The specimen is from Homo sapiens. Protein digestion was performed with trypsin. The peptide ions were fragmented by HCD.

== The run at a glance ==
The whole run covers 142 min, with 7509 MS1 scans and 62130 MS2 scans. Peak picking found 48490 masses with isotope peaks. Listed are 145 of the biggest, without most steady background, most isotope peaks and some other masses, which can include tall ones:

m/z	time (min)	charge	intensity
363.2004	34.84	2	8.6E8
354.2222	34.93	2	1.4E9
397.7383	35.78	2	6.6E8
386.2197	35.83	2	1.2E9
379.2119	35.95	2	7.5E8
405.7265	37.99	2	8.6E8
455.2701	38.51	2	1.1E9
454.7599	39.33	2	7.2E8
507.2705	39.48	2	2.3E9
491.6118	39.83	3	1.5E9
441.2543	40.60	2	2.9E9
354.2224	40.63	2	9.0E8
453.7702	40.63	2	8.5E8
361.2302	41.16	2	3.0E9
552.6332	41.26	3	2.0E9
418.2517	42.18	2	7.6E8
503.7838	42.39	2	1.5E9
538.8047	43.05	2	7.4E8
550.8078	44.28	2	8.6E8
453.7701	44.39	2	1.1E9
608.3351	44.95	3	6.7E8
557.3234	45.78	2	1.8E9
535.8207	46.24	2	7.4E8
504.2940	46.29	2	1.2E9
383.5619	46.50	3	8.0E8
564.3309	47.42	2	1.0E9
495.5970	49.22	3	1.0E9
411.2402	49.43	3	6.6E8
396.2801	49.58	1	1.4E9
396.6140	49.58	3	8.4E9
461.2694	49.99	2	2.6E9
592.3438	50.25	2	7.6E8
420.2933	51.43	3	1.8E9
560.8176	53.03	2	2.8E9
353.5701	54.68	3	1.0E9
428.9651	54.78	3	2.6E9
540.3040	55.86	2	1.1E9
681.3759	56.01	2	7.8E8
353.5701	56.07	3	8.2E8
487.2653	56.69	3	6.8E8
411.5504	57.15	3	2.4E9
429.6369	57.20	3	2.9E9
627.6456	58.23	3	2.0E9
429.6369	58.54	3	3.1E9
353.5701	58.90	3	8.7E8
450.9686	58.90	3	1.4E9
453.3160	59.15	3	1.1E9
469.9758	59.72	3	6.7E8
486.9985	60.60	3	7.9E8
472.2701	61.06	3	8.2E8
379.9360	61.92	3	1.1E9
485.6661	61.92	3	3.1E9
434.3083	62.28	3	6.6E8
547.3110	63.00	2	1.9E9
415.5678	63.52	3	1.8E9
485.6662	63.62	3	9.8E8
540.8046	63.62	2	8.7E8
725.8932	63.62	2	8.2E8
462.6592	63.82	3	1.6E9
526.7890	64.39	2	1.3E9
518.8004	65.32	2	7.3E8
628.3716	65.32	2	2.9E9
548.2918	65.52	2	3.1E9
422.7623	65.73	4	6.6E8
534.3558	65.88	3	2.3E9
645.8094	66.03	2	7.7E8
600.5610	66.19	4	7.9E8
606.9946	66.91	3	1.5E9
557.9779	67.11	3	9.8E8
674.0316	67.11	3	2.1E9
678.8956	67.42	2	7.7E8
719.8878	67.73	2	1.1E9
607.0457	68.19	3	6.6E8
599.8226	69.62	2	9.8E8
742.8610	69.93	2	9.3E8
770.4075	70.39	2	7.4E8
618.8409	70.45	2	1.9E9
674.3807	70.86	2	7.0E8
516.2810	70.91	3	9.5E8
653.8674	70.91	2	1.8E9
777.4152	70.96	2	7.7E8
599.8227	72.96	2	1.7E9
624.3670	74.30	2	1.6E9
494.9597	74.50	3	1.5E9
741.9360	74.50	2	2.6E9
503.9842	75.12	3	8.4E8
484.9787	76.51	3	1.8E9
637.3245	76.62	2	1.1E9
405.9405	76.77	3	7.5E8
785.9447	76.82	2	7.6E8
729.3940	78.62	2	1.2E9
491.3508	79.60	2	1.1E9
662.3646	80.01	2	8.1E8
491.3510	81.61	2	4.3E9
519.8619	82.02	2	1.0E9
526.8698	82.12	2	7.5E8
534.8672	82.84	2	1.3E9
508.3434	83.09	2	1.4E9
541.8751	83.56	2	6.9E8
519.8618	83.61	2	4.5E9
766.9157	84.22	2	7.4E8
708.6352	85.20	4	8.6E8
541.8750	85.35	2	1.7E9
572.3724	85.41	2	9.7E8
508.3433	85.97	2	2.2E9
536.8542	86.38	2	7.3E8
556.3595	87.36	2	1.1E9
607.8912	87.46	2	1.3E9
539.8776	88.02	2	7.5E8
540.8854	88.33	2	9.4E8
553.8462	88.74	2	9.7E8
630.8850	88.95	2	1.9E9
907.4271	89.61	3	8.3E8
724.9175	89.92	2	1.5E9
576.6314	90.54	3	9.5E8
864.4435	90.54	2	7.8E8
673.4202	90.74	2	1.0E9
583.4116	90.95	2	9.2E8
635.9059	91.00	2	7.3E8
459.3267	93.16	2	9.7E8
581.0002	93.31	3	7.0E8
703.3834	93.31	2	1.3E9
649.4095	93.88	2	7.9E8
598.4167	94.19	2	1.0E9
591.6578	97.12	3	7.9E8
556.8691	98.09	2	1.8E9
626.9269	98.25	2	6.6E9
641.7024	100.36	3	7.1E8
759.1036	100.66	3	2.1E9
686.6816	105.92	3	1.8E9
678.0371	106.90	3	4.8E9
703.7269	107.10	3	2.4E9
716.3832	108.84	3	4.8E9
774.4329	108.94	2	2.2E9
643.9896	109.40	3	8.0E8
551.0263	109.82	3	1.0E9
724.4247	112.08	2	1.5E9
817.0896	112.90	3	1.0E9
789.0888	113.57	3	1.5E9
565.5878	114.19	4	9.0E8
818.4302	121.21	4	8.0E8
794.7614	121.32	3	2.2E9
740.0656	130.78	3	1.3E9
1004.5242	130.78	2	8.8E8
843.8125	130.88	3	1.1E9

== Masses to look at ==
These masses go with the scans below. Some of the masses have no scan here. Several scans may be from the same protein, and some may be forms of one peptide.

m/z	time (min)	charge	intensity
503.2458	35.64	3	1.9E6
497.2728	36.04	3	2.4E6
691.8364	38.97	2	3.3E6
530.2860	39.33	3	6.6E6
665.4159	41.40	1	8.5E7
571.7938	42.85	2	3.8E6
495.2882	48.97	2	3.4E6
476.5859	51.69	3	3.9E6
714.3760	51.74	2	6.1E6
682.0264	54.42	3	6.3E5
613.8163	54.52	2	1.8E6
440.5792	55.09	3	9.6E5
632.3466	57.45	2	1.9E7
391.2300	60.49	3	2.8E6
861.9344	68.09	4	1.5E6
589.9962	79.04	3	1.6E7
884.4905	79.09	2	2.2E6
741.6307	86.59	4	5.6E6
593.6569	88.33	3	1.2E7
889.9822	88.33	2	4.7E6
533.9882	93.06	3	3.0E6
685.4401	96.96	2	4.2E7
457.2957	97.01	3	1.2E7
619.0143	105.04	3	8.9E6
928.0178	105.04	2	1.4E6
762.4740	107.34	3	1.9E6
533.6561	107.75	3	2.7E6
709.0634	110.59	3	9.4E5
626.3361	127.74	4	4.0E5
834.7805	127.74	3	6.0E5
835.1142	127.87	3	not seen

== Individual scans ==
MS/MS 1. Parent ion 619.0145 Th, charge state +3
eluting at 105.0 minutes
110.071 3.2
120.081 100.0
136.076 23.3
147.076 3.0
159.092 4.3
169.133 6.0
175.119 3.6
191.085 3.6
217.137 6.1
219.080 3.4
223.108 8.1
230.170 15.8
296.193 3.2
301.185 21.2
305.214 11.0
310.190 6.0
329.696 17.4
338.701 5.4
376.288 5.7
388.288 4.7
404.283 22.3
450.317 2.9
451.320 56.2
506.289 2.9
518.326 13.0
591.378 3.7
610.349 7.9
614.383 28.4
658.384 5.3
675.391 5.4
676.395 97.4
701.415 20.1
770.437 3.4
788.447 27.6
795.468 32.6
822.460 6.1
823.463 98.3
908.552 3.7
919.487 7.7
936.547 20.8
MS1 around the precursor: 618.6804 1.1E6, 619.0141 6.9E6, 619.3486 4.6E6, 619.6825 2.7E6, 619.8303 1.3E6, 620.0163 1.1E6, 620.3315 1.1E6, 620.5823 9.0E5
Peptide call: [TMTpro]-VNTGFLMSSYK[TMTpro]
Confidence: 0.99
Fragment annotation: {"451.320": "y1+", "614.383": "y2+", "701.415": "y3+", "788.447": "y4+", "919.487": "y5+", "404.283": "b1+", "518.326": "b2+", "676.395": "b4+", "823.463": "b5+", "936.547": "b6+", "770.437": "y4-H2O+", "658.384": "b4-H2O+", "376.288": "a1+", "591.378": "a3+", "795.468": "a5+", "908.552": "a6+", "191.085": "int. MS-CO", "219.080": "int. MS", "120.081": "imm. F", "136.076": "imm. Y", "305.214": "whole tag"}

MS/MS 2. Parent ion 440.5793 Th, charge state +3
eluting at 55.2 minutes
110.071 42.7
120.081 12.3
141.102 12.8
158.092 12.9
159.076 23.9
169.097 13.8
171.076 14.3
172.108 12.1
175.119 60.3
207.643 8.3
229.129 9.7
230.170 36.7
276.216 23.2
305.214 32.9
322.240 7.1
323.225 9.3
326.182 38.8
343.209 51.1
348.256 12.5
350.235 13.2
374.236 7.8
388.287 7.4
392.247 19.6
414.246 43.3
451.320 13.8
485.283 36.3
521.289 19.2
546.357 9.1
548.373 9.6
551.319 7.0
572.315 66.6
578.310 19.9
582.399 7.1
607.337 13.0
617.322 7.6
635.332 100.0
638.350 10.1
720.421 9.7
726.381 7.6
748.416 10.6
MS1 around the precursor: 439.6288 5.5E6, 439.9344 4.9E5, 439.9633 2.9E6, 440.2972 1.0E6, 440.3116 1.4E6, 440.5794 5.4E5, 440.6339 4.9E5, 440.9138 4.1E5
Peptide call: [TMTpro]-SEGGLSAAPAR
Confidence: 0.99
Fragment annotation: {"175.119": "y1+", "343.209": "y3+", "172.108": "y3++", "414.246": "y4+", "485.283": "y5+", "572.315": "y6+", "392.247": "b1+", "521.289": "b2+", "578.310": "b3+", "635.332": "b4+", "748.416": "b5+", "158.092": "y1-NH3+", "229.129": "y2-NH3+", "326.182": "y3-NH3+", "617.322": "b4-H2O+", "607.337": "a4+", "720.421": "a5+", "141.102": "int. AP-CO", "159.076": "int. SA", "169.097": "int. AP", "305.214": "whole tag"}

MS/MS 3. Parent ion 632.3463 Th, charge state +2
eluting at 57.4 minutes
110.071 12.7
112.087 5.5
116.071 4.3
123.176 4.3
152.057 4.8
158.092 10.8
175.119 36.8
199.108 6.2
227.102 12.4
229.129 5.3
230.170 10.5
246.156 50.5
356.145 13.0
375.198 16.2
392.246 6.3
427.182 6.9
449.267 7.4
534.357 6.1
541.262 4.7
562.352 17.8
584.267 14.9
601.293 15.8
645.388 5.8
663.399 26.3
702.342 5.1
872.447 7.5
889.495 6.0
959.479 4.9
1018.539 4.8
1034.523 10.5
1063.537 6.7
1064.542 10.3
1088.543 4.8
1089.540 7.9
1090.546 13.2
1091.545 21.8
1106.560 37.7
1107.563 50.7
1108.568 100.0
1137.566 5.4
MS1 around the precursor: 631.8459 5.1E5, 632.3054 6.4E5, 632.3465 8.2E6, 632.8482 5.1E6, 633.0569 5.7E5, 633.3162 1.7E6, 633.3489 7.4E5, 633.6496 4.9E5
Peptide call: [TMTpro]-SGLTPEEAR
Confidence: 0.99
Fragment annotation: {"175.119": "y1+", "246.156": "y2+", "375.198": "y3+", "601.293": "y5+", "702.342": "y6+", "872.447": "y8+", "392.246": "b1+", "449.267": "b2+", "562.352": "b3+", "663.399": "b4+", "889.495": "b6+", "1018.539": "b7+", "158.092": "y1-NH3+", "229.129": "y2-NH3+", "584.267": "y5-NH3+", "645.388": "b4-H2O+", "534.357": "a3+", "199.108": "int. TP", "227.102": "int. PE", "356.145": "int. PEE", "427.182": "int. PEEA", "112.087": "imm. R-NH3"}

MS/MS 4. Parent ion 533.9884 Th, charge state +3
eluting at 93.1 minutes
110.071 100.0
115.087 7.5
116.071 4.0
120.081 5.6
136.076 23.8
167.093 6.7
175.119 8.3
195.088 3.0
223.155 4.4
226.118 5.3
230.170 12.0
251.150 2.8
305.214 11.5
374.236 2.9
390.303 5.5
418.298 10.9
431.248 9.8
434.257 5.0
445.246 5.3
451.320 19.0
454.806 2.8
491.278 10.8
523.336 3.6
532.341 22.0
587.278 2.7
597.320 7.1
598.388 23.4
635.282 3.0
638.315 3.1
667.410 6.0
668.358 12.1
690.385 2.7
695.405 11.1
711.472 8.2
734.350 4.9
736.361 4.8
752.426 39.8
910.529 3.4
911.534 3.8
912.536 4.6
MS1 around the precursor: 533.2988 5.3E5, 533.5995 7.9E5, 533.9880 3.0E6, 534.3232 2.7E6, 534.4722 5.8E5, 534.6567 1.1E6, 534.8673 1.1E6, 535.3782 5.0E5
Peptide call: [TMTpro]-INYGHLFK[TMTpro]
Confidence: 0.99
Fragment annotation: {"451.320": "y1+", "598.388": "y2+", "711.472": "y3+", "418.298": "b1+", "532.341": "b2+", "695.405": "b3+", "752.426": "b4+", "445.246": "b5++", "390.303": "a1+", "667.410": "a3+", "167.093": "int. GH-CO", "195.088": "int. GH", "223.155": "int. HL-CO", "251.150": "int. HL", "110.071": "imm. H", "120.081": "imm. F", "136.076": "imm. Y", "305.214": "whole tag"}

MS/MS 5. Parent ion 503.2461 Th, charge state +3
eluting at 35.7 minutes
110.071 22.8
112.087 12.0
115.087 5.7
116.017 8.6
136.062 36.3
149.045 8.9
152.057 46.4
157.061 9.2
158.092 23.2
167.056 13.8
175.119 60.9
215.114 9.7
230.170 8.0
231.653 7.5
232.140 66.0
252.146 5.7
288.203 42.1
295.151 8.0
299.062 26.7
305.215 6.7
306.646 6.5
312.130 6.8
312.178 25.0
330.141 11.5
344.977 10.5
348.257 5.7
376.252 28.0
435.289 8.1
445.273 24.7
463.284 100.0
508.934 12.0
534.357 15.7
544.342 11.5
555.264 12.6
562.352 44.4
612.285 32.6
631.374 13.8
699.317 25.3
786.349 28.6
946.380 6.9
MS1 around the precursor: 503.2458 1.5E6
Peptide call: [TMTpro]-ASVC[Carbamidomethyl]SSGGGEHR
Confidence: 0.99
Fragment annotation: {"175.119": "y1+", "312.178": "y2+", "555.264": "y5+", "612.285": "y6+", "306.646": "y6++", "699.317": "y7+", "786.349": "y8+", "946.380": "y9+", "376.252": "b1+", "463.284": "b2+", "562.352": "b3+", "158.092": "y1-NH3+", "295.151": "y2-NH3+", "445.273": "b2-H2O+", "544.342": "b3-H2O+", "348.257": "a1+", "435.289": "a2+", "534.357": "a3+", "110.071": "imm. H", "112.087": "imm. R-NH3", "305.215": "whole tag"}

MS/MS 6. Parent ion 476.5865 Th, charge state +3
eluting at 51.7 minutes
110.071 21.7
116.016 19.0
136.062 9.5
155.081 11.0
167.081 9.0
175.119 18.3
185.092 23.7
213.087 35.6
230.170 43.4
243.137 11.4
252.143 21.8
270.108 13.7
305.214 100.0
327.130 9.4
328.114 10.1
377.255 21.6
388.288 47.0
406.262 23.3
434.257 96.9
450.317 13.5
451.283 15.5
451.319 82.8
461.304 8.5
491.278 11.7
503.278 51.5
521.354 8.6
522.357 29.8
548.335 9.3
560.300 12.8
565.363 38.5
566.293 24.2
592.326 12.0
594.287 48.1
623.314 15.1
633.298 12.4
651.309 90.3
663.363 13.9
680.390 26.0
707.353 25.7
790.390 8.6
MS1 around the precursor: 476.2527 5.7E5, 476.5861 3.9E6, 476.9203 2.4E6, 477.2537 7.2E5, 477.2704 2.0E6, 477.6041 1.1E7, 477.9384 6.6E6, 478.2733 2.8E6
Peptide call: [TMTpro]-EC[Carbamidomethyl]GPDNK[TMTpro]
Confidence: 0.99
Fragment annotation: {"451.319": "y1+", "565.363": "y2+", "680.390": "y3+", "434.257": "b1+", "594.287": "b2+", "651.309": "b3+", "548.335": "y2-NH3+", "663.363": "y3-NH3+", "633.298": "b3-H2O+", "406.262": "a1+", "566.293": "a2+", "623.314": "a3+", "155.081": "int. GP", "185.092": "int. PD-CO", "213.087": "int. PD", "270.108": "int. GPD", "327.130": "int. PDN", "305.214": "whole tag"}

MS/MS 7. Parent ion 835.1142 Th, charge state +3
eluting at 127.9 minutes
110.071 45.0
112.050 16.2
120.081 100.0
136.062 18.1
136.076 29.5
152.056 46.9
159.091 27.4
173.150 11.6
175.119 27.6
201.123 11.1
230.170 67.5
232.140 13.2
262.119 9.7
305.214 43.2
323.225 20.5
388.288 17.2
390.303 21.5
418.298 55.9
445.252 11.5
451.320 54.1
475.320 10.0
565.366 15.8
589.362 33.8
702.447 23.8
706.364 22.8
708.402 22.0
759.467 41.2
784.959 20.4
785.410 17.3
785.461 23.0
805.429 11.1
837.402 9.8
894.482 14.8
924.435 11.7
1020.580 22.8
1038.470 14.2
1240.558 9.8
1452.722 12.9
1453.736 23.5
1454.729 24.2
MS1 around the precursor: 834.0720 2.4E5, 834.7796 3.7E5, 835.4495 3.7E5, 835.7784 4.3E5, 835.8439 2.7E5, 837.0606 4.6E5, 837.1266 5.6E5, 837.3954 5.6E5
Peptide call: [TMTpro]-LFWNEVRPFDWPC[Carbamidomethyl]K[TMTpro] at M+1
Confidence: 0.75
Fragment annotation: {"451.320": "y1+", "708.402": "y3+", "894.482": "y4+", "418.298": "b1+", "565.366": "b2+", "390.303": "a1+", "120.081": "imm. F", "159.091": "imm. W", "305.214": "whole tag"}

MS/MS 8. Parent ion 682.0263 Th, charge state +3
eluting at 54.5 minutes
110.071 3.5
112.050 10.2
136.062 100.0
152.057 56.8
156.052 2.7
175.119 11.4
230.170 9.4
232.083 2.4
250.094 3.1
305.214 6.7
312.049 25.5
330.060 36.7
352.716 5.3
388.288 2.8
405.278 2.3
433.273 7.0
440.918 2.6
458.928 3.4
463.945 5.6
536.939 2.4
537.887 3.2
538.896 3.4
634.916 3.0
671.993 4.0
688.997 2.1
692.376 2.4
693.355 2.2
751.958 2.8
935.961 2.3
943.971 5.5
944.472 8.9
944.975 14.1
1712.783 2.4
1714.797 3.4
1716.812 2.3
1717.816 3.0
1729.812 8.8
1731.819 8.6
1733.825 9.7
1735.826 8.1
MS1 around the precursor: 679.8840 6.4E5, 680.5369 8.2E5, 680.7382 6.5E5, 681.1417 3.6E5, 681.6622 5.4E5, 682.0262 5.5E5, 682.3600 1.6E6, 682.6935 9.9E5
Peptide call: [TMTpro]-QMEEEK[TMTpro]QQTER
Confidence: 0.90
Fragment annotation: {"175.119": "y1+", "433.273": "b1+", "693.355": "b3+", "692.376": "b6++", "405.278": "a1+", "305.214": "whole tag"}

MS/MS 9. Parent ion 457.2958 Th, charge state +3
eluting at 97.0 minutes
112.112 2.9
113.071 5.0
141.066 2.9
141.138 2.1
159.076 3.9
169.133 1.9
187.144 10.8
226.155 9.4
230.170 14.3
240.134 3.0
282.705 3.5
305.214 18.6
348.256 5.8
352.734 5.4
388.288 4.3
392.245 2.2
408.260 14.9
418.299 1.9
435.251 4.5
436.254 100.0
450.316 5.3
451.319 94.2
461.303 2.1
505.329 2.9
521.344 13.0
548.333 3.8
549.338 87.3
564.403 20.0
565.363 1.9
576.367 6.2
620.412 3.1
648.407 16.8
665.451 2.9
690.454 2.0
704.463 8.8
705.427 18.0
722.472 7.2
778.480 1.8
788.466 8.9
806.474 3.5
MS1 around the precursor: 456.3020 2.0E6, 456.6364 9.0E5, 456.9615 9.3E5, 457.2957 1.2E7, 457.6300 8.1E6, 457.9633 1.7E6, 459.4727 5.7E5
Peptide call: [TMTpro]-MIVGTLK[TMTpro]
Confidence: 0.99
Fragment annotation: {"451.319": "y1+", "564.403": "y2+", "282.705": "y2++", "665.451": "y3+", "722.472": "y4+", "436.254": "b1+", "549.338": "b2+", "648.407": "b3+", "705.427": "b4+", "806.474": "b5+", "704.463": "y4-H2O+", "352.734": "y4-H2O++", "788.466": "b5-H2O+", "408.260": "a1+", "521.344": "a2+", "620.412": "a3+", "778.480": "a5+", "141.066": "int. GT-H2O", "159.076": "int. GT", "305.214": "whole tag"}

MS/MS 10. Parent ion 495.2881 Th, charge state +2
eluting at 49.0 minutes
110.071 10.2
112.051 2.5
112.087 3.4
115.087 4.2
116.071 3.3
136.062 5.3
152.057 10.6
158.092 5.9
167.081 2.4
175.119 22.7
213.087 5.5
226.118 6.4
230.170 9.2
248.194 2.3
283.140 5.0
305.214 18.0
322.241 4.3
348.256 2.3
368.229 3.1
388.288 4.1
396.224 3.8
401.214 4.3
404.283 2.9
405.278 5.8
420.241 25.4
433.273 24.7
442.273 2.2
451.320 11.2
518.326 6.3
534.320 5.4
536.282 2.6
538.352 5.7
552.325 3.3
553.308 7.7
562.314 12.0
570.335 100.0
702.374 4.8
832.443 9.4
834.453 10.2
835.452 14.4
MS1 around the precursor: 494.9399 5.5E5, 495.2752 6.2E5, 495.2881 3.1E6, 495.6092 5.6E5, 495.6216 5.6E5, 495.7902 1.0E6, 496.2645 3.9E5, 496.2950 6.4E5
Peptide call: [TMTpro]-DGPAGLR
Confidence: 0.25
Fragment annotation: {"175.119": "y1+", "570.335": "y6+", "420.241": "b1+", "702.374": "b5+", "158.092": "y1-NH3+", "553.308": "y6-NH3+", "226.118": "int. GPA", "283.140": "int. GPAG", "112.087": "imm. R-NH3", "305.214": "whole tag"}

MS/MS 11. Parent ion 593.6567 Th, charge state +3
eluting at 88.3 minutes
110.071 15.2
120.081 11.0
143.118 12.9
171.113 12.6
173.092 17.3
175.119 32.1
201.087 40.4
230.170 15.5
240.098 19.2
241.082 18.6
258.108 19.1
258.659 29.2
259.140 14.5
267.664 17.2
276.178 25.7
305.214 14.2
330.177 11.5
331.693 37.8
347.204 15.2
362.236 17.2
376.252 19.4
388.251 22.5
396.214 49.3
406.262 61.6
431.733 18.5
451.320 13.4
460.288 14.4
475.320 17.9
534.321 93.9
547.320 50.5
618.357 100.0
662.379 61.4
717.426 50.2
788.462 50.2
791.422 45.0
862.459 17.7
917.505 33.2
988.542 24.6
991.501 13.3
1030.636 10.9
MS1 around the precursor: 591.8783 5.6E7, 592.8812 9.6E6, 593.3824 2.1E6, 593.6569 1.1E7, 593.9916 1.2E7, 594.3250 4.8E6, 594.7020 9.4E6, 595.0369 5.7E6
Peptide call: [TMTpro]-TQQEAEAVASLATR
Confidence: 0.99
Fragment annotation: {"175.119": "y1+", "347.204": "y3+", "460.288": "y4+", "547.320": "y5+", "618.357": "y6+", "717.426": "y7+", "788.462": "y8+", "917.505": "y9+", "988.542": "y10+", "406.262": "b1+", "534.321": "b2+", "662.379": "b3+", "791.422": "b4+", "862.459": "b5+", "991.501": "b6+", "259.140": "y2-NH3+", "330.177": "y3-NH3+", "143.118": "int. AV-CO", "171.113": "int. AV", "173.092": "int. AT", "201.087": "int. EA", "240.098": "int. QE-H2O", "258.108": "int. QE", "305.214": "whole tag"}

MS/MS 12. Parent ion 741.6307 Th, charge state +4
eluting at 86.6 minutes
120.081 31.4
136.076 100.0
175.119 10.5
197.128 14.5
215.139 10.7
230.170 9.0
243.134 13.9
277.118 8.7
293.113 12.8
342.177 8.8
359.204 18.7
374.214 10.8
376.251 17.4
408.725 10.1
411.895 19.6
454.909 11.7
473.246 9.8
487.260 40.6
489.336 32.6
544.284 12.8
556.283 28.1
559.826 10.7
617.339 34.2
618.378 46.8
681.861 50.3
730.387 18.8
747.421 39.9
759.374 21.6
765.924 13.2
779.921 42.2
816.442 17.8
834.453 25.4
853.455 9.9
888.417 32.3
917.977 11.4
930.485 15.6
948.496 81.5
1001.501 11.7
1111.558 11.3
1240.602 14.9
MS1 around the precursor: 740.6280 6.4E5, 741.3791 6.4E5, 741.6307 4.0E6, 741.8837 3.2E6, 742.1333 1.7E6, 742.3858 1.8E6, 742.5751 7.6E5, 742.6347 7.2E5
Peptide call: [TMTpro]-K[TMTpro]HEDDEPVFEQIENTANPSR
Confidence: 0.99
Fragment annotation: {"175.119": "y1+", "359.204": "y3+", "473.246": "y4+", "544.284": "y5+", "759.374": "y7+", "888.417": "y8+", "1001.501": "y9+", "559.826": "b4++", "617.339": "b5++", "411.895": "b5+++", "681.861": "b6++", "454.909": "b6+++", "730.387": "b7++", "487.260": "b7+++", "779.921": "b8++", "853.455": "b9++", "917.977": "b10++", "342.177": "y3-NH3+", "1111.558": "y10-H2O+", "556.283": "y10-H2O++", "1240.602": "y11-H2O+", "197.128": "int. PV", "215.139": "int. IE-CO", "243.134": "int. IE", "277.118": "int. FE", "120.081": "imm. F"}

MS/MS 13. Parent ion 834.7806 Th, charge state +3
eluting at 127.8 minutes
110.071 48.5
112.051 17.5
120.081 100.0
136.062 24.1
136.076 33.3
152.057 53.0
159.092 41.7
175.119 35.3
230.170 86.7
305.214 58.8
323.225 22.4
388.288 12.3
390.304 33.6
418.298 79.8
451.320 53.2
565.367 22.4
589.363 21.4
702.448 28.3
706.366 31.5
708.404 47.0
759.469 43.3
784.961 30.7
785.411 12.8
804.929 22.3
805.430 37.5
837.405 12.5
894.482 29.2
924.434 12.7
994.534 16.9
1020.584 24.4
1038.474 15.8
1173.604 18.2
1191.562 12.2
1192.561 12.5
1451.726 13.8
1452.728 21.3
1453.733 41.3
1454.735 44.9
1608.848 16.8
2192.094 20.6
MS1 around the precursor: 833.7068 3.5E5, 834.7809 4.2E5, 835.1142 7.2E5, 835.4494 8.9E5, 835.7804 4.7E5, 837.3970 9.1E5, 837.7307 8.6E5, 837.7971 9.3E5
Peptide call: [TMTpro]-LFWNEVRPFDWPC[Carbamidomethyl]K[TMTpro]
Confidence: 0.90
Fragment annotation: {"451.320": "y1+", "708.404": "y3+", "894.482": "y4+", "418.298": "b1+", "565.367": "b2+", "994.534": "b5+", "1608.848": "b10+", "804.929": "b10++", "390.304": "a1+", "120.081": "imm. F", "159.092": "imm. W", "305.214": "whole tag", "805.430": "b10++ isotope"}

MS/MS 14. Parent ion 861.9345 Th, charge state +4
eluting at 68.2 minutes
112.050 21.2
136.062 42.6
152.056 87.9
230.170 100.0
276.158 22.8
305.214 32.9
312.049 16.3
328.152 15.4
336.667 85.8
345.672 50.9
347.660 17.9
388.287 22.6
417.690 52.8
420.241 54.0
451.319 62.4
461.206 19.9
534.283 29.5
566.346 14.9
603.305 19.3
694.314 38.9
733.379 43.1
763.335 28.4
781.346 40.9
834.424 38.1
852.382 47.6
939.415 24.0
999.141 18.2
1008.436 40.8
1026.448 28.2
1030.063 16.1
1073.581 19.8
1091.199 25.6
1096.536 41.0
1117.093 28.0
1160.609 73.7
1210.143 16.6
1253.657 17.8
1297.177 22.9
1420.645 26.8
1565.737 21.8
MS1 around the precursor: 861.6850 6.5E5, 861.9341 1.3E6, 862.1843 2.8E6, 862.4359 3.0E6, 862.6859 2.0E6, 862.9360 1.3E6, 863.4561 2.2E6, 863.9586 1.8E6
Peptide call: [TMTpro]-DNC[Carbamidomethyl]SASSVSSSSSTLEREEK[TMTpro]EDK[TMTpro]
Confidence: 0.99
Fragment annotation: {"451.319": "y1+", "566.346": "y2+", "1030.063": "y12++", "1073.581": "y13++", "1117.093": "y14++", "1160.609": "y15++", "1210.143": "y16++", "1253.657": "y17++", "1297.177": "y18++", "420.241": "b1+", "534.283": "b2+", "694.314": "b3+", "781.346": "b4+", "852.382": "b5+", "939.415": "b6+", "1026.448": "b7+", "763.335": "b4-H2O+", "1008.436": "b7-H2O+", "305.214": "whole tag"}

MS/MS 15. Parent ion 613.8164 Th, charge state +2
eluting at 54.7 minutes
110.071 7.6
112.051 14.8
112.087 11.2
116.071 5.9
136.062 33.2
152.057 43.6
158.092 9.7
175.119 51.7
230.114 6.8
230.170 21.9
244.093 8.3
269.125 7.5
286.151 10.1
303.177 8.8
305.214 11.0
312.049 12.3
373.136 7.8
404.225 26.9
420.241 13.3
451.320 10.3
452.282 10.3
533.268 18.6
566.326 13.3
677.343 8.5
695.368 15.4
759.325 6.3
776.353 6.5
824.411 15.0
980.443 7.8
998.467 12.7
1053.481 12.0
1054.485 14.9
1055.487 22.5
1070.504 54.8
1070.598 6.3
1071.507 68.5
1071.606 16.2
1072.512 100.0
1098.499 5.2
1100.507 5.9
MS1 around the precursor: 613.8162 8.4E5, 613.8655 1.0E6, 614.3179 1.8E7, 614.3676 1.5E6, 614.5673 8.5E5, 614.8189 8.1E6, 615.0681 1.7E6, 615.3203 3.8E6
Peptide call: no peptide assigned
Some peaks fit a peptide that may have been co-isolated: [TMTpro]-FNEETQR, charge 2, m/z 614.32; its peaks: y1+ 175.119, y2+ 303.177, y3+ 404.225, y4+ 533.268, b2+ 566.326, b3+ 695.368, y6+ 776.353, b4+ 824.411

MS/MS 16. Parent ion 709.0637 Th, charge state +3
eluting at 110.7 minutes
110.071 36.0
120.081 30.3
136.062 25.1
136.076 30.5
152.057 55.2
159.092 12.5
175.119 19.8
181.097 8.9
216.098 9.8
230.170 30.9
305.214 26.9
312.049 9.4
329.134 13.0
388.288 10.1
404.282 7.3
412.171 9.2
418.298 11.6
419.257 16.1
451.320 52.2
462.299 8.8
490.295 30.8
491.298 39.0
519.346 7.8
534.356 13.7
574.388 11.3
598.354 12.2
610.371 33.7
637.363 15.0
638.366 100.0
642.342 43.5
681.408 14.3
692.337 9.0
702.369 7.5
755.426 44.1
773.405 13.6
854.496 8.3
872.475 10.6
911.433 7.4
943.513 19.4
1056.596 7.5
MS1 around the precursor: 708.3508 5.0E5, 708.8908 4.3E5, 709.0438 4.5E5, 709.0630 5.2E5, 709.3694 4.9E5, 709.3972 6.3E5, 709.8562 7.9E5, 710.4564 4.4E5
Peptide call: [TMTpro]-SSYIVSQIAVAYHNIR
Confidence: 0.99
Fragment annotation: {"175.119": "y1+", "702.369": "y5+", "773.405": "y6+", "872.475": "y7+", "943.513": "y8+", "1056.596": "y9+", "642.342": "b3+", "755.426": "b4+", "854.496": "b5+", "110.071": "imm. H", "136.076": "imm. Y", "305.214": "whole tag"}

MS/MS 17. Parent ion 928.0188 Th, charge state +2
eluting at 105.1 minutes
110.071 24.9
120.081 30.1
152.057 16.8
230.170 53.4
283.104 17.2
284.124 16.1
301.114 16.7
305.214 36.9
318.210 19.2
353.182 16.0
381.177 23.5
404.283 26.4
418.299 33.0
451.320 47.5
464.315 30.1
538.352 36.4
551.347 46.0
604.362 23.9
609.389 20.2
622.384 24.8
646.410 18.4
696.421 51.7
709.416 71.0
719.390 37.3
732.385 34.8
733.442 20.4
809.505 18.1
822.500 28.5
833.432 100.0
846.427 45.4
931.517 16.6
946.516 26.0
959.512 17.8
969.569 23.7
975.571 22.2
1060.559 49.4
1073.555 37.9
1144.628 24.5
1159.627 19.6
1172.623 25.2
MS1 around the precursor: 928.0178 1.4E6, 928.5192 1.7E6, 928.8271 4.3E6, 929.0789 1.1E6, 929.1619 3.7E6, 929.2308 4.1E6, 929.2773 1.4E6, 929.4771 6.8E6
Peptide call: [TMTpro]-VNTGFLMSSYK[TMTpro]
Confidence: 0.60
Fragment annotation: {"451.320": "y1+", "404.283": "b1+", "120.081": "imm. F", "305.214": "whole tag"}

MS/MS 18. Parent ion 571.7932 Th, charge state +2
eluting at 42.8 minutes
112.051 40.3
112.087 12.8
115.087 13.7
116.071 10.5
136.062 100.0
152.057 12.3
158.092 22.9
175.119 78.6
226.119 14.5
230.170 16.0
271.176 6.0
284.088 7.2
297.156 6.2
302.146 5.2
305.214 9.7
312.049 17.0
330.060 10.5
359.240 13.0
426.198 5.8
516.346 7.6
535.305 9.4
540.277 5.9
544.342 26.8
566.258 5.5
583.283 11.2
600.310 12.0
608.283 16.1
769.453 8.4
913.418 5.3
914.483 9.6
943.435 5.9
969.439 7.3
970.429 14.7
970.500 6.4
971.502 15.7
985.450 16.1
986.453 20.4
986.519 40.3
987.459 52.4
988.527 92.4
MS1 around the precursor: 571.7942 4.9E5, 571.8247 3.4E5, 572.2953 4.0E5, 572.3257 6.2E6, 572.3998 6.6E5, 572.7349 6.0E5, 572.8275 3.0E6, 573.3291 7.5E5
Peptide call: [TMTpro]-TEMGTGSR
Confidence: 0.90
Fragment annotation: {"175.119": "y1+", "608.283": "y6+", "535.305": "b2+", "158.092": "y1-NH3+", "302.146": "y3-NH3+", "112.087": "imm. R-NH3", "305.214": "whole tag"}

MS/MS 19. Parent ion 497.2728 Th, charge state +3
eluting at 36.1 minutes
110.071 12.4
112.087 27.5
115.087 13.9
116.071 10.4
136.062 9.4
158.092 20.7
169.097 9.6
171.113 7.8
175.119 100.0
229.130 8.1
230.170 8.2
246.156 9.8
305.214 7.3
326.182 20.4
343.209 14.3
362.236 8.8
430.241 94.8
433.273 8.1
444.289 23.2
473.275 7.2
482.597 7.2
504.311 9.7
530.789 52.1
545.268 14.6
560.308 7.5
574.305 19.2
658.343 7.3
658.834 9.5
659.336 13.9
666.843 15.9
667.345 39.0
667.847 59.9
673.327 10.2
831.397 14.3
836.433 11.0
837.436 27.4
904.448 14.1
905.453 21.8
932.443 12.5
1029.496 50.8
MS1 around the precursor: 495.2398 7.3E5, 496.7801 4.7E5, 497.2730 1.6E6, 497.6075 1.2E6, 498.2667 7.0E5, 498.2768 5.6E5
Peptide call: [TMTpro]-RPTGTQDSPAR
Confidence: 0.99
Fragment annotation: {"175.119": "y1+", "246.156": "y2+", "343.209": "y3+", "430.241": "y4+", "545.268": "y5+", "673.327": "y6+", "831.397": "y8+", "932.443": "y9+", "1029.496": "y10+", "473.275": "b6++", "530.789": "b7++", "574.305": "b8++", "158.092": "y1-NH3+", "229.130": "y2-NH3+", "326.182": "y3-NH3+", "169.097": "int. PA", "112.087": "imm. R-NH3", "305.214": "whole tag"}

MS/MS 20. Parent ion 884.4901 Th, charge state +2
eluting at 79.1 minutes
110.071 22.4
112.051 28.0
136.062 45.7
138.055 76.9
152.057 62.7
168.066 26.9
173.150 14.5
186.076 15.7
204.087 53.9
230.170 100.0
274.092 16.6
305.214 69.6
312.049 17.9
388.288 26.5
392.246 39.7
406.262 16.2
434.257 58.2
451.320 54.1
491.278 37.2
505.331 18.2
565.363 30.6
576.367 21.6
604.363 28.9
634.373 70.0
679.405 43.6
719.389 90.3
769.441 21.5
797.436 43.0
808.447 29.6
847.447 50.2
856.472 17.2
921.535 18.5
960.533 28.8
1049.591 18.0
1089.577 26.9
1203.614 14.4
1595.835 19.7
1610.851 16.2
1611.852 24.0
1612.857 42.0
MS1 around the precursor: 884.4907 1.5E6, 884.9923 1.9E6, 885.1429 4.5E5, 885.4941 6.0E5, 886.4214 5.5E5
Peptide call: [TMTpro]-EGIDQLENNK[TMTpro]
Confidence: 0.99
Fragment annotation: {"451.320": "y1+", "565.363": "y2+", "679.405": "y3+", "808.447": "y4+", "921.535": "y5+", "1049.591": "y6+", "434.257": "b1+", "491.278": "b2+", "604.363": "b3+", "719.389": "b4+", "847.447": "b5+", "960.533": "b6+", "1089.577": "b7+", "1203.614": "b8+", "406.262": "a1+", "576.367": "a3+", "305.214": "whole tag"}

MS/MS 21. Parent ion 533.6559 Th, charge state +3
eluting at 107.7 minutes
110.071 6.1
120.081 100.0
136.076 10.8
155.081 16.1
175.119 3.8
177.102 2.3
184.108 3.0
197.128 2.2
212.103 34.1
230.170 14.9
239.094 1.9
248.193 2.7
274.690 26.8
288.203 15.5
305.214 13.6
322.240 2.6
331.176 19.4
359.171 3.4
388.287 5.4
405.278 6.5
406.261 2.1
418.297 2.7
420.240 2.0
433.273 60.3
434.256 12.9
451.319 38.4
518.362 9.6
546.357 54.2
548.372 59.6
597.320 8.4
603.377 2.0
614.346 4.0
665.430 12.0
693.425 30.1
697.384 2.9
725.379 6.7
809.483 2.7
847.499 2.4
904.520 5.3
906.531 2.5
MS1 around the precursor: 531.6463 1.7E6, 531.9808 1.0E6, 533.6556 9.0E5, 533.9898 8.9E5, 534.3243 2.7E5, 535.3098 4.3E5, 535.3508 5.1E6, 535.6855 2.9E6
Peptide call: [TMTpro]-QLFPGGFPK[TMTpro]
Confidence: 0.99
Fragment annotation: {"451.319": "y1+", "548.372": "y2+", "274.690": "y2++", "809.483": "y5+", "906.531": "y6+", "433.273": "b1+", "546.357": "b2+", "693.425": "b3+", "847.499": "b5+", "904.520": "b6+", "405.278": "a1+", "518.362": "a2+", "665.430": "a3+", "155.081": "int. PG", "212.103": "int. PGG", "359.171": "int. FPGG", "120.081": "imm. F", "305.214": "whole tag"}

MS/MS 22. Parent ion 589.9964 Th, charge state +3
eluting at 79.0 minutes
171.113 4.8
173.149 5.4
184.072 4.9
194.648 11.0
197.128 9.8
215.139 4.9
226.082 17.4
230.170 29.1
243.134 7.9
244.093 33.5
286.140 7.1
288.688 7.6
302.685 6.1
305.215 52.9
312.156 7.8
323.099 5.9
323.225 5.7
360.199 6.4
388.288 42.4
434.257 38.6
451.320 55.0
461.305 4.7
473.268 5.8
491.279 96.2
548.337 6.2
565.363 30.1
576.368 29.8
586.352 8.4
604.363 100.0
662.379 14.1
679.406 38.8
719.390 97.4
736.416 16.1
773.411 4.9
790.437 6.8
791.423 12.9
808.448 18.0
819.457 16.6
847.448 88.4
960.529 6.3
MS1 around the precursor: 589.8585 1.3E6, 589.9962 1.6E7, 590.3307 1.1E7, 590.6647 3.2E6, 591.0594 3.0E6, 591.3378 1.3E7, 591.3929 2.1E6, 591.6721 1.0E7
The same neutral mass as scan 20, in a different charge state and at about the same time. Recurring here: that scan's b3+, b4+, b5+, b6+, y1+, y2+, y3+ and y4+.
Peptide call: [TMTpro]-EGIDQLENNK[TMTpro]
Confidence: 0.99
Fragment annotation: {"451.320": "y1+", "565.363": "y2+", "679.406": "y3+", "808.448": "y4+", "434.257": "b1+", "491.279": "b2+", "604.363": "b3+", "719.390": "b4+", "847.448": "b5+", "960.529": "b6+", "548.337": "y2-NH3+", "662.379": "y3-NH3+", "790.437": "y4-H2O+", "791.423": "y4-NH3+", "473.268": "b2-H2O+", "586.352": "b3-H2O+", "576.368": "a3+", "819.457": "a5+", "171.113": "int. GI", "215.139": "int. LE-CO", "243.134": "int. LE", "244.093": "int. DQ", "286.140": "int. GID", "305.215": "whole tag"}

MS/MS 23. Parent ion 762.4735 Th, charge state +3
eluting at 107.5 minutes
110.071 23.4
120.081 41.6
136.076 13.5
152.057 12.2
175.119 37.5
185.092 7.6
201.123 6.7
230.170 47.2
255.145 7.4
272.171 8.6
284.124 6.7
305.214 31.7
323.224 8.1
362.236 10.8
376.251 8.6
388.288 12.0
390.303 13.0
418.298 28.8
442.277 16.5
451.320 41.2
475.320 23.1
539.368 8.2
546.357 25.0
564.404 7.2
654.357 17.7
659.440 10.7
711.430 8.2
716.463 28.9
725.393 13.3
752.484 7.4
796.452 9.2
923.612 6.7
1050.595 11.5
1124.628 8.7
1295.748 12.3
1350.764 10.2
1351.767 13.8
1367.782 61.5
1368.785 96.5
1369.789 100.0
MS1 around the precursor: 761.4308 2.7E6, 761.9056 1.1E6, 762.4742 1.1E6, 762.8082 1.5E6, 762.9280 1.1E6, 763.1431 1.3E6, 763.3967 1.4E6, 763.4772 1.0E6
Peptide call: [TMTpro]-IIK[TMTpro]NPMDLSTIK[TMTpro]
Confidence: 0.90
Fragment annotation: {"451.320": "y1+", "564.404": "y2+", "752.484": "y4+", "418.298": "b1+", "539.368": "b4++", "390.303": "a1+", "305.214": "whole tag"}

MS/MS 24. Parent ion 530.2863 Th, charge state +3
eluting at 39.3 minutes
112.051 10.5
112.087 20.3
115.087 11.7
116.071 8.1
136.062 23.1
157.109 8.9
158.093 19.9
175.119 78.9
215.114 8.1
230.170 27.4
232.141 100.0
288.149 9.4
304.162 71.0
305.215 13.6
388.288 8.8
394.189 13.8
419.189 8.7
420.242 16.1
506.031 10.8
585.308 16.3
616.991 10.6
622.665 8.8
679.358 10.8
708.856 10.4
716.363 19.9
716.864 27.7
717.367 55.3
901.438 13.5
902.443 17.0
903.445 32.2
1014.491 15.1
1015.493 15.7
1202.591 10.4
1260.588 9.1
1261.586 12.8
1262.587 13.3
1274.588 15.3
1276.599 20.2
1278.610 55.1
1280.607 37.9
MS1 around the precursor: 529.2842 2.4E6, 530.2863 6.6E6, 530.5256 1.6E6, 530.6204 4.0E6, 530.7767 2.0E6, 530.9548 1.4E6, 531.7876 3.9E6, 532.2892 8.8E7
Peptide call: [TMTpro]-DSSSEK[TMTpro]DGR
Confidence: 0.90
Fragment annotation: {"175.119": "y1+", "232.141": "y2+", "585.308": "y8++", "420.242": "b1+", "679.358": "b7++", "157.109": "y1-H2O+", "158.093": "y1-NH3+", "215.114": "y2-NH3+", "112.087": "imm. R-NH3", "305.215": "whole tag"}

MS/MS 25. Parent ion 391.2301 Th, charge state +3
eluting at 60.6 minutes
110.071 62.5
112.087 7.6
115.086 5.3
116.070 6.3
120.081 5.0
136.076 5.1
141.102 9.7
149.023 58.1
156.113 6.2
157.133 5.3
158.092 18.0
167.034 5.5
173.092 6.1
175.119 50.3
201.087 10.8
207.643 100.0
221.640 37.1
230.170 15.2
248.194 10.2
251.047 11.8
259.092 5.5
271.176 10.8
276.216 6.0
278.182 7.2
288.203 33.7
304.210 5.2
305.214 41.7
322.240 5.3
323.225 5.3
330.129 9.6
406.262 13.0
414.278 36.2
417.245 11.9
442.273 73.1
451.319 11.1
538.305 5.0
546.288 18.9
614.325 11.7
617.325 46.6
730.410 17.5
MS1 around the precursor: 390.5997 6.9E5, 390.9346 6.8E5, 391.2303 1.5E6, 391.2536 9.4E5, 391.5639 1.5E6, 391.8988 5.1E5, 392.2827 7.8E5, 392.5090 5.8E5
Peptide call: [TMTpro]-HLAEELR
Confidence: 0.99
Fragment annotation: {"175.119": "y1+", "288.203": "y2+", "417.245": "y3+", "546.288": "y4+", "617.325": "y5+", "730.410": "y6+", "442.273": "b1+", "221.640": "b1++", "278.182": "b2++", "158.092": "y1-NH3+", "271.176": "y2-NH3+", "414.278": "a1+", "173.092": "int. AE-CO", "201.087": "int. AE", "259.092": "int. EE", "330.129": "int. AEE", "110.071": "imm. H", "112.087": "imm. R-NH3", "305.214": "whole tag"}

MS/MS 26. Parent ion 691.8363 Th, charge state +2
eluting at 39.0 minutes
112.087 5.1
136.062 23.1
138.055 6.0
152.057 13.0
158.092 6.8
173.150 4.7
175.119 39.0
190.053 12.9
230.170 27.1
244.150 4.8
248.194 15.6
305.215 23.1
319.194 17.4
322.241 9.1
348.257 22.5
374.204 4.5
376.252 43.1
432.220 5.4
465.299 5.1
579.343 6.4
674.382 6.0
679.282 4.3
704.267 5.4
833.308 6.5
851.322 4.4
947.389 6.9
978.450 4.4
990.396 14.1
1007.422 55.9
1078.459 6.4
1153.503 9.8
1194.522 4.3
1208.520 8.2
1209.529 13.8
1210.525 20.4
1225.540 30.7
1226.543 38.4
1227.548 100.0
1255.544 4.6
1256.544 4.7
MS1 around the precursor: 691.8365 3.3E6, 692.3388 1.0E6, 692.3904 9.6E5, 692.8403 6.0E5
Peptide call: [TMTpro]-APGSSSC[Carbamidomethyl]GAER
Confidence: 0.90
Fragment annotation: {"175.119": "y1+", "432.220": "y4+", "679.282": "y6+", "1007.422": "y10+", "376.252": "b1+", "158.092": "y1-NH3+", "990.396": "y10-NH3+", "348.257": "a1+", "112.087": "imm. R-NH3", "305.215": "whole tag"}

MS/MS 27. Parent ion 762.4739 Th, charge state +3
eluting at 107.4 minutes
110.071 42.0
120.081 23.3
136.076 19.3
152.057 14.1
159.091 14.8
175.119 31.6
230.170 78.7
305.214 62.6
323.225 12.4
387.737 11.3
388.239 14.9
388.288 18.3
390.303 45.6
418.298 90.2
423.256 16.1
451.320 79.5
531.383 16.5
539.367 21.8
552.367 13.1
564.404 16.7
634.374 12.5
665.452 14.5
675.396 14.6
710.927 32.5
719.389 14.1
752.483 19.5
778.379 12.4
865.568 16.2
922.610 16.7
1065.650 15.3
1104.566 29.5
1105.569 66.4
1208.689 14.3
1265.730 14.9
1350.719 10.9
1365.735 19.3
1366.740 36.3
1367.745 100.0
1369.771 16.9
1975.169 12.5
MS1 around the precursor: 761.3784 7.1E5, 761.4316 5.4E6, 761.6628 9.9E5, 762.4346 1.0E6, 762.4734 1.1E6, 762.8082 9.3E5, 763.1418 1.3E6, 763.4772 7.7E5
Same precursor as scan 23 and at about the same time. The peaks in common include that scan's b1+, b4++, y1+, y2+ and y4+.
Peptide call: [TMTpro]-IIK[TMTpro]NPMDLSTIK[TMTpro]
Confidence: 0.99
Fragment annotation: {"451.320": "y1+", "564.404": "y2+", "665.452": "y3+", "752.483": "y4+", "865.568": "y5+", "1208.689": "y8+", "418.298": "b1+", "531.383": "b2+", "539.367": "b4++", "710.927": "b7++", "390.303": "a1+", "305.214": "whole tag"}

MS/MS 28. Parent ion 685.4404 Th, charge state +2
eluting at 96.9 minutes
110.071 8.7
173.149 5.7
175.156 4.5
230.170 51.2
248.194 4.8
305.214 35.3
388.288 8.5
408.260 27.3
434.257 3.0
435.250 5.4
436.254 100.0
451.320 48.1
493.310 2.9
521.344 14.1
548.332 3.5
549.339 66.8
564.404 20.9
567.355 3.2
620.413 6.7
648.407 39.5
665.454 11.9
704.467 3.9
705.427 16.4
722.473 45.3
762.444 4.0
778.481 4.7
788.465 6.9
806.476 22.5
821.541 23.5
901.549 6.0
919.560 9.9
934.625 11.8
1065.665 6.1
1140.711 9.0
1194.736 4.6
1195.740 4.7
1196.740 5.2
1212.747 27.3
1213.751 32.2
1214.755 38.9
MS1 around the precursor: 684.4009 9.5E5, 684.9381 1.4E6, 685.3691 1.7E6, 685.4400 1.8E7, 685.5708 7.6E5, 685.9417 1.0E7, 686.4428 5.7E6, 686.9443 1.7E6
The same neutral mass as scan 9, at another charge and at about the same time. Recurring here: that scan's b2+, b3+, b4+, b5+, y1+, y2+, y3+ and y4+.
Peptide call: [TMTpro]-MIVGTLK[TMTpro]
Confidence: 0.99
Fragment annotation: {"451.320": "y1+", "564.404": "y2+", "665.454": "y3+", "722.473": "y4+", "821.541": "y5+", "934.625": "y6+", "436.254": "b1+", "549.339": "b2+", "648.407": "b3+", "705.427": "b4+", "806.476": "b5+", "919.560": "b6+", "704.467": "y4-H2O+", "788.465": "b5-H2O+", "901.549": "b6-H2O+", "408.260": "a1+", "521.344": "a2+", "620.413": "a3+", "778.481": "a5+", "305.214": "whole tag"}

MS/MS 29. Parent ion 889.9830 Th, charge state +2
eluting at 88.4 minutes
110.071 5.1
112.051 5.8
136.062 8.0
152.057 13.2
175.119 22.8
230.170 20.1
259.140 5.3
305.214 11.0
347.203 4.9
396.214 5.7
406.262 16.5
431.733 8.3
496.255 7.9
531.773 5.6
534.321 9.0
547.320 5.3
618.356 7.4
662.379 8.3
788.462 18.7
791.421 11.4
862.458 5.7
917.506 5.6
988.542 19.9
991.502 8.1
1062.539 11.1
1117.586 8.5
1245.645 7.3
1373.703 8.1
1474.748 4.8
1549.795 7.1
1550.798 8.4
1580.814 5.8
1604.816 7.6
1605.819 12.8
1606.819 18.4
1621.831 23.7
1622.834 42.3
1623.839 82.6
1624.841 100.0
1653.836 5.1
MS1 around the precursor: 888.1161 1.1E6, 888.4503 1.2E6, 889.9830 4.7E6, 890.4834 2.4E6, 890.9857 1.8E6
Same neutral mass as scan 11, at another charge and at about the same time. Recurring here: scan 11's b6+, y1+, y3+, y5+, y6+, y8+, y9+ and y10+.
Peptide call: [TMTpro]-TQQEAEAVASLATR
Confidence: 0.99
Fragment annotation: {"175.119": "y1+", "347.203": "y3+", "547.320": "y5+", "618.356": "y6+", "788.462": "y8+", "917.506": "y9+", "988.542": "y10+", "1117.586": "y11+", "1245.645": "y12+", "1373.703": "y13+", "406.262": "b1+", "534.321": "b2+", "662.379": "b3+", "791.421": "b4+", "862.458": "b5+", "991.502": "b6+", "1062.539": "b7+", "259.140": "y2-NH3+", "305.214": "whole tag"}

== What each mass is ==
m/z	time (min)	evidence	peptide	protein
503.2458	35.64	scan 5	[TMTpro]-ASVC[Carbamidomethyl]SSGGGEHR	FHOD3
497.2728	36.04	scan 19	[TMTpro]-RPTGTQDSPAR	COL11A2
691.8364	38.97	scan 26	[TMTpro]-APGSSSC[Carbamidomethyl]GAER	CIC
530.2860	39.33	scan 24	[TMTpro]-DSSSEK[TMTpro]DGR	CIC
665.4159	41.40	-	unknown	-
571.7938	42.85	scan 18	[TMTpro]-TEMGTGSR	CIC
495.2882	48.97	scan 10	[TMTpro]-DGPAGLR (only a guess)	COL11A2 (or a close relative), if the peptide is right
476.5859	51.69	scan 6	[TMTpro]-EC[Carbamidomethyl]GPDNK[TMTpro]	ITGA3
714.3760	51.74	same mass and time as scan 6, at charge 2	[TMTpro]-EC[Carbamidomethyl]GPDNK[TMTpro]	ITGA3
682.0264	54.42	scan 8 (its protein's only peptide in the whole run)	[TMTpro]-QMEEEK[TMTpro]QQTER	PNISR (rests on one peptide)
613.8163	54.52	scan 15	unknown	-
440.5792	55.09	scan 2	[TMTpro]-SEGGLSAAPAR	ARPIN (or a close relative)
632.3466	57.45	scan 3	[TMTpro]-SGLTPEEAR	FHOD3
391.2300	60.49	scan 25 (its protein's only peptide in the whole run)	[TMTpro]-HLAEELR	MYH15 (or a close relative) (rests on one peptide)
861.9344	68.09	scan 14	[TMTpro]-DNC[Carbamidomethyl]SASSVSSSSSTLEREEK[TMTpro]EDK[TMTpro]	FHOD3
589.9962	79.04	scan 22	[TMTpro]-EGIDQLENNK[TMTpro]	FHOD3
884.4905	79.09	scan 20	[TMTpro]-EGIDQLENNK[TMTpro]	FHOD3
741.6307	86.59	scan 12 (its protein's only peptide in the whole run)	[TMTpro]-K[TMTpro]HEDDEPVFEQIENTANPSR	ZMYM2 (rests on one peptide)
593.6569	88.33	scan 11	[TMTpro]-TQQEAEAVASLATR	FHOD3
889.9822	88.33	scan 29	[TMTpro]-TQQEAEAVASLATR	FHOD3
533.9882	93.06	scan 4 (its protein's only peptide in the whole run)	[TMTpro]-INYGHLFK[TMTpro]	RMDN2 (rests on one peptide)
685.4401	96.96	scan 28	[TMTpro]-MIVGTLK[TMTpro]	LSM8
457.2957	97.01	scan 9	[TMTpro]-MIVGTLK[TMTpro]	LSM8
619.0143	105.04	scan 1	[TMTpro]-VNTGFLMSSYK[TMTpro]	ARPIN (or a close relative)
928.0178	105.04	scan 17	[TMTpro]-VNTGFLMSSYK[TMTpro] (uncertain)	ARPIN (or a close relative), if the peptide is right
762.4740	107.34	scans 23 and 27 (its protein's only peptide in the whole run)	[TMTpro]-IIK[TMTpro]NPMDLSTIK[TMTpro]	TRIM24 (rests on one peptide)
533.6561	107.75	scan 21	[TMTpro]-QLFPGGFPK[TMTpro]	COL11A2
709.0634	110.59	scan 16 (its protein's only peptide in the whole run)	[TMTpro]-SSYIVSQIAVAYHNIR	CDC23 (rests on one peptide)
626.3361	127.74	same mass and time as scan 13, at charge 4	[TMTpro]-LFWNEVRPFDWPC[Carbamidomethyl]K[TMTpro]	FHOD3
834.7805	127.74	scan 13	[TMTpro]-LFWNEVRPFDWPC[Carbamidomethyl]K[TMTpro]	FHOD3
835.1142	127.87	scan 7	[TMTpro]-LFWNEVRPFDWPC[Carbamidomethyl]K[TMTpro] at M+1 (uncertain)	FHOD3, if the peptide is right

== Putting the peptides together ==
- Scans 1 and 2: 2 peptides of Isoform C15orf38-AP3S2 of Arpin (ARPIN, Q7Z6K5-2). These scans cover residues 91-101 and 351-361 of its 394 residues. Each could also come from a close relative. Scan 17 may belong here too.
- Scans 3, 5, 11, 13, 14, 20, 22 and 29: 6 peptides of FH1/FH2 domain-containing protein 3 (FHOD3, Q2V2M9). These scans cover residues 344-355, 623-645, 703-716, 896-909, 1072-1081 and 1402-1410 of its 1422 residues. Scan 7 may belong here too.
- Scans 18, 24 and 26: 3 peptides of Protein capicua homolog (CIC, Q96RK0). These scans cover residues 1091-1099, 1239-1249 and 1618-1625 of its 2517 residues.
- Scans 19 and 21: 2 peptides of Collagen alpha-2(XI) chain (COL11A2, P13942). These scans cover residues 74-82 and 1559-1569 of its 1736 residues. Scan 10 may belong here too.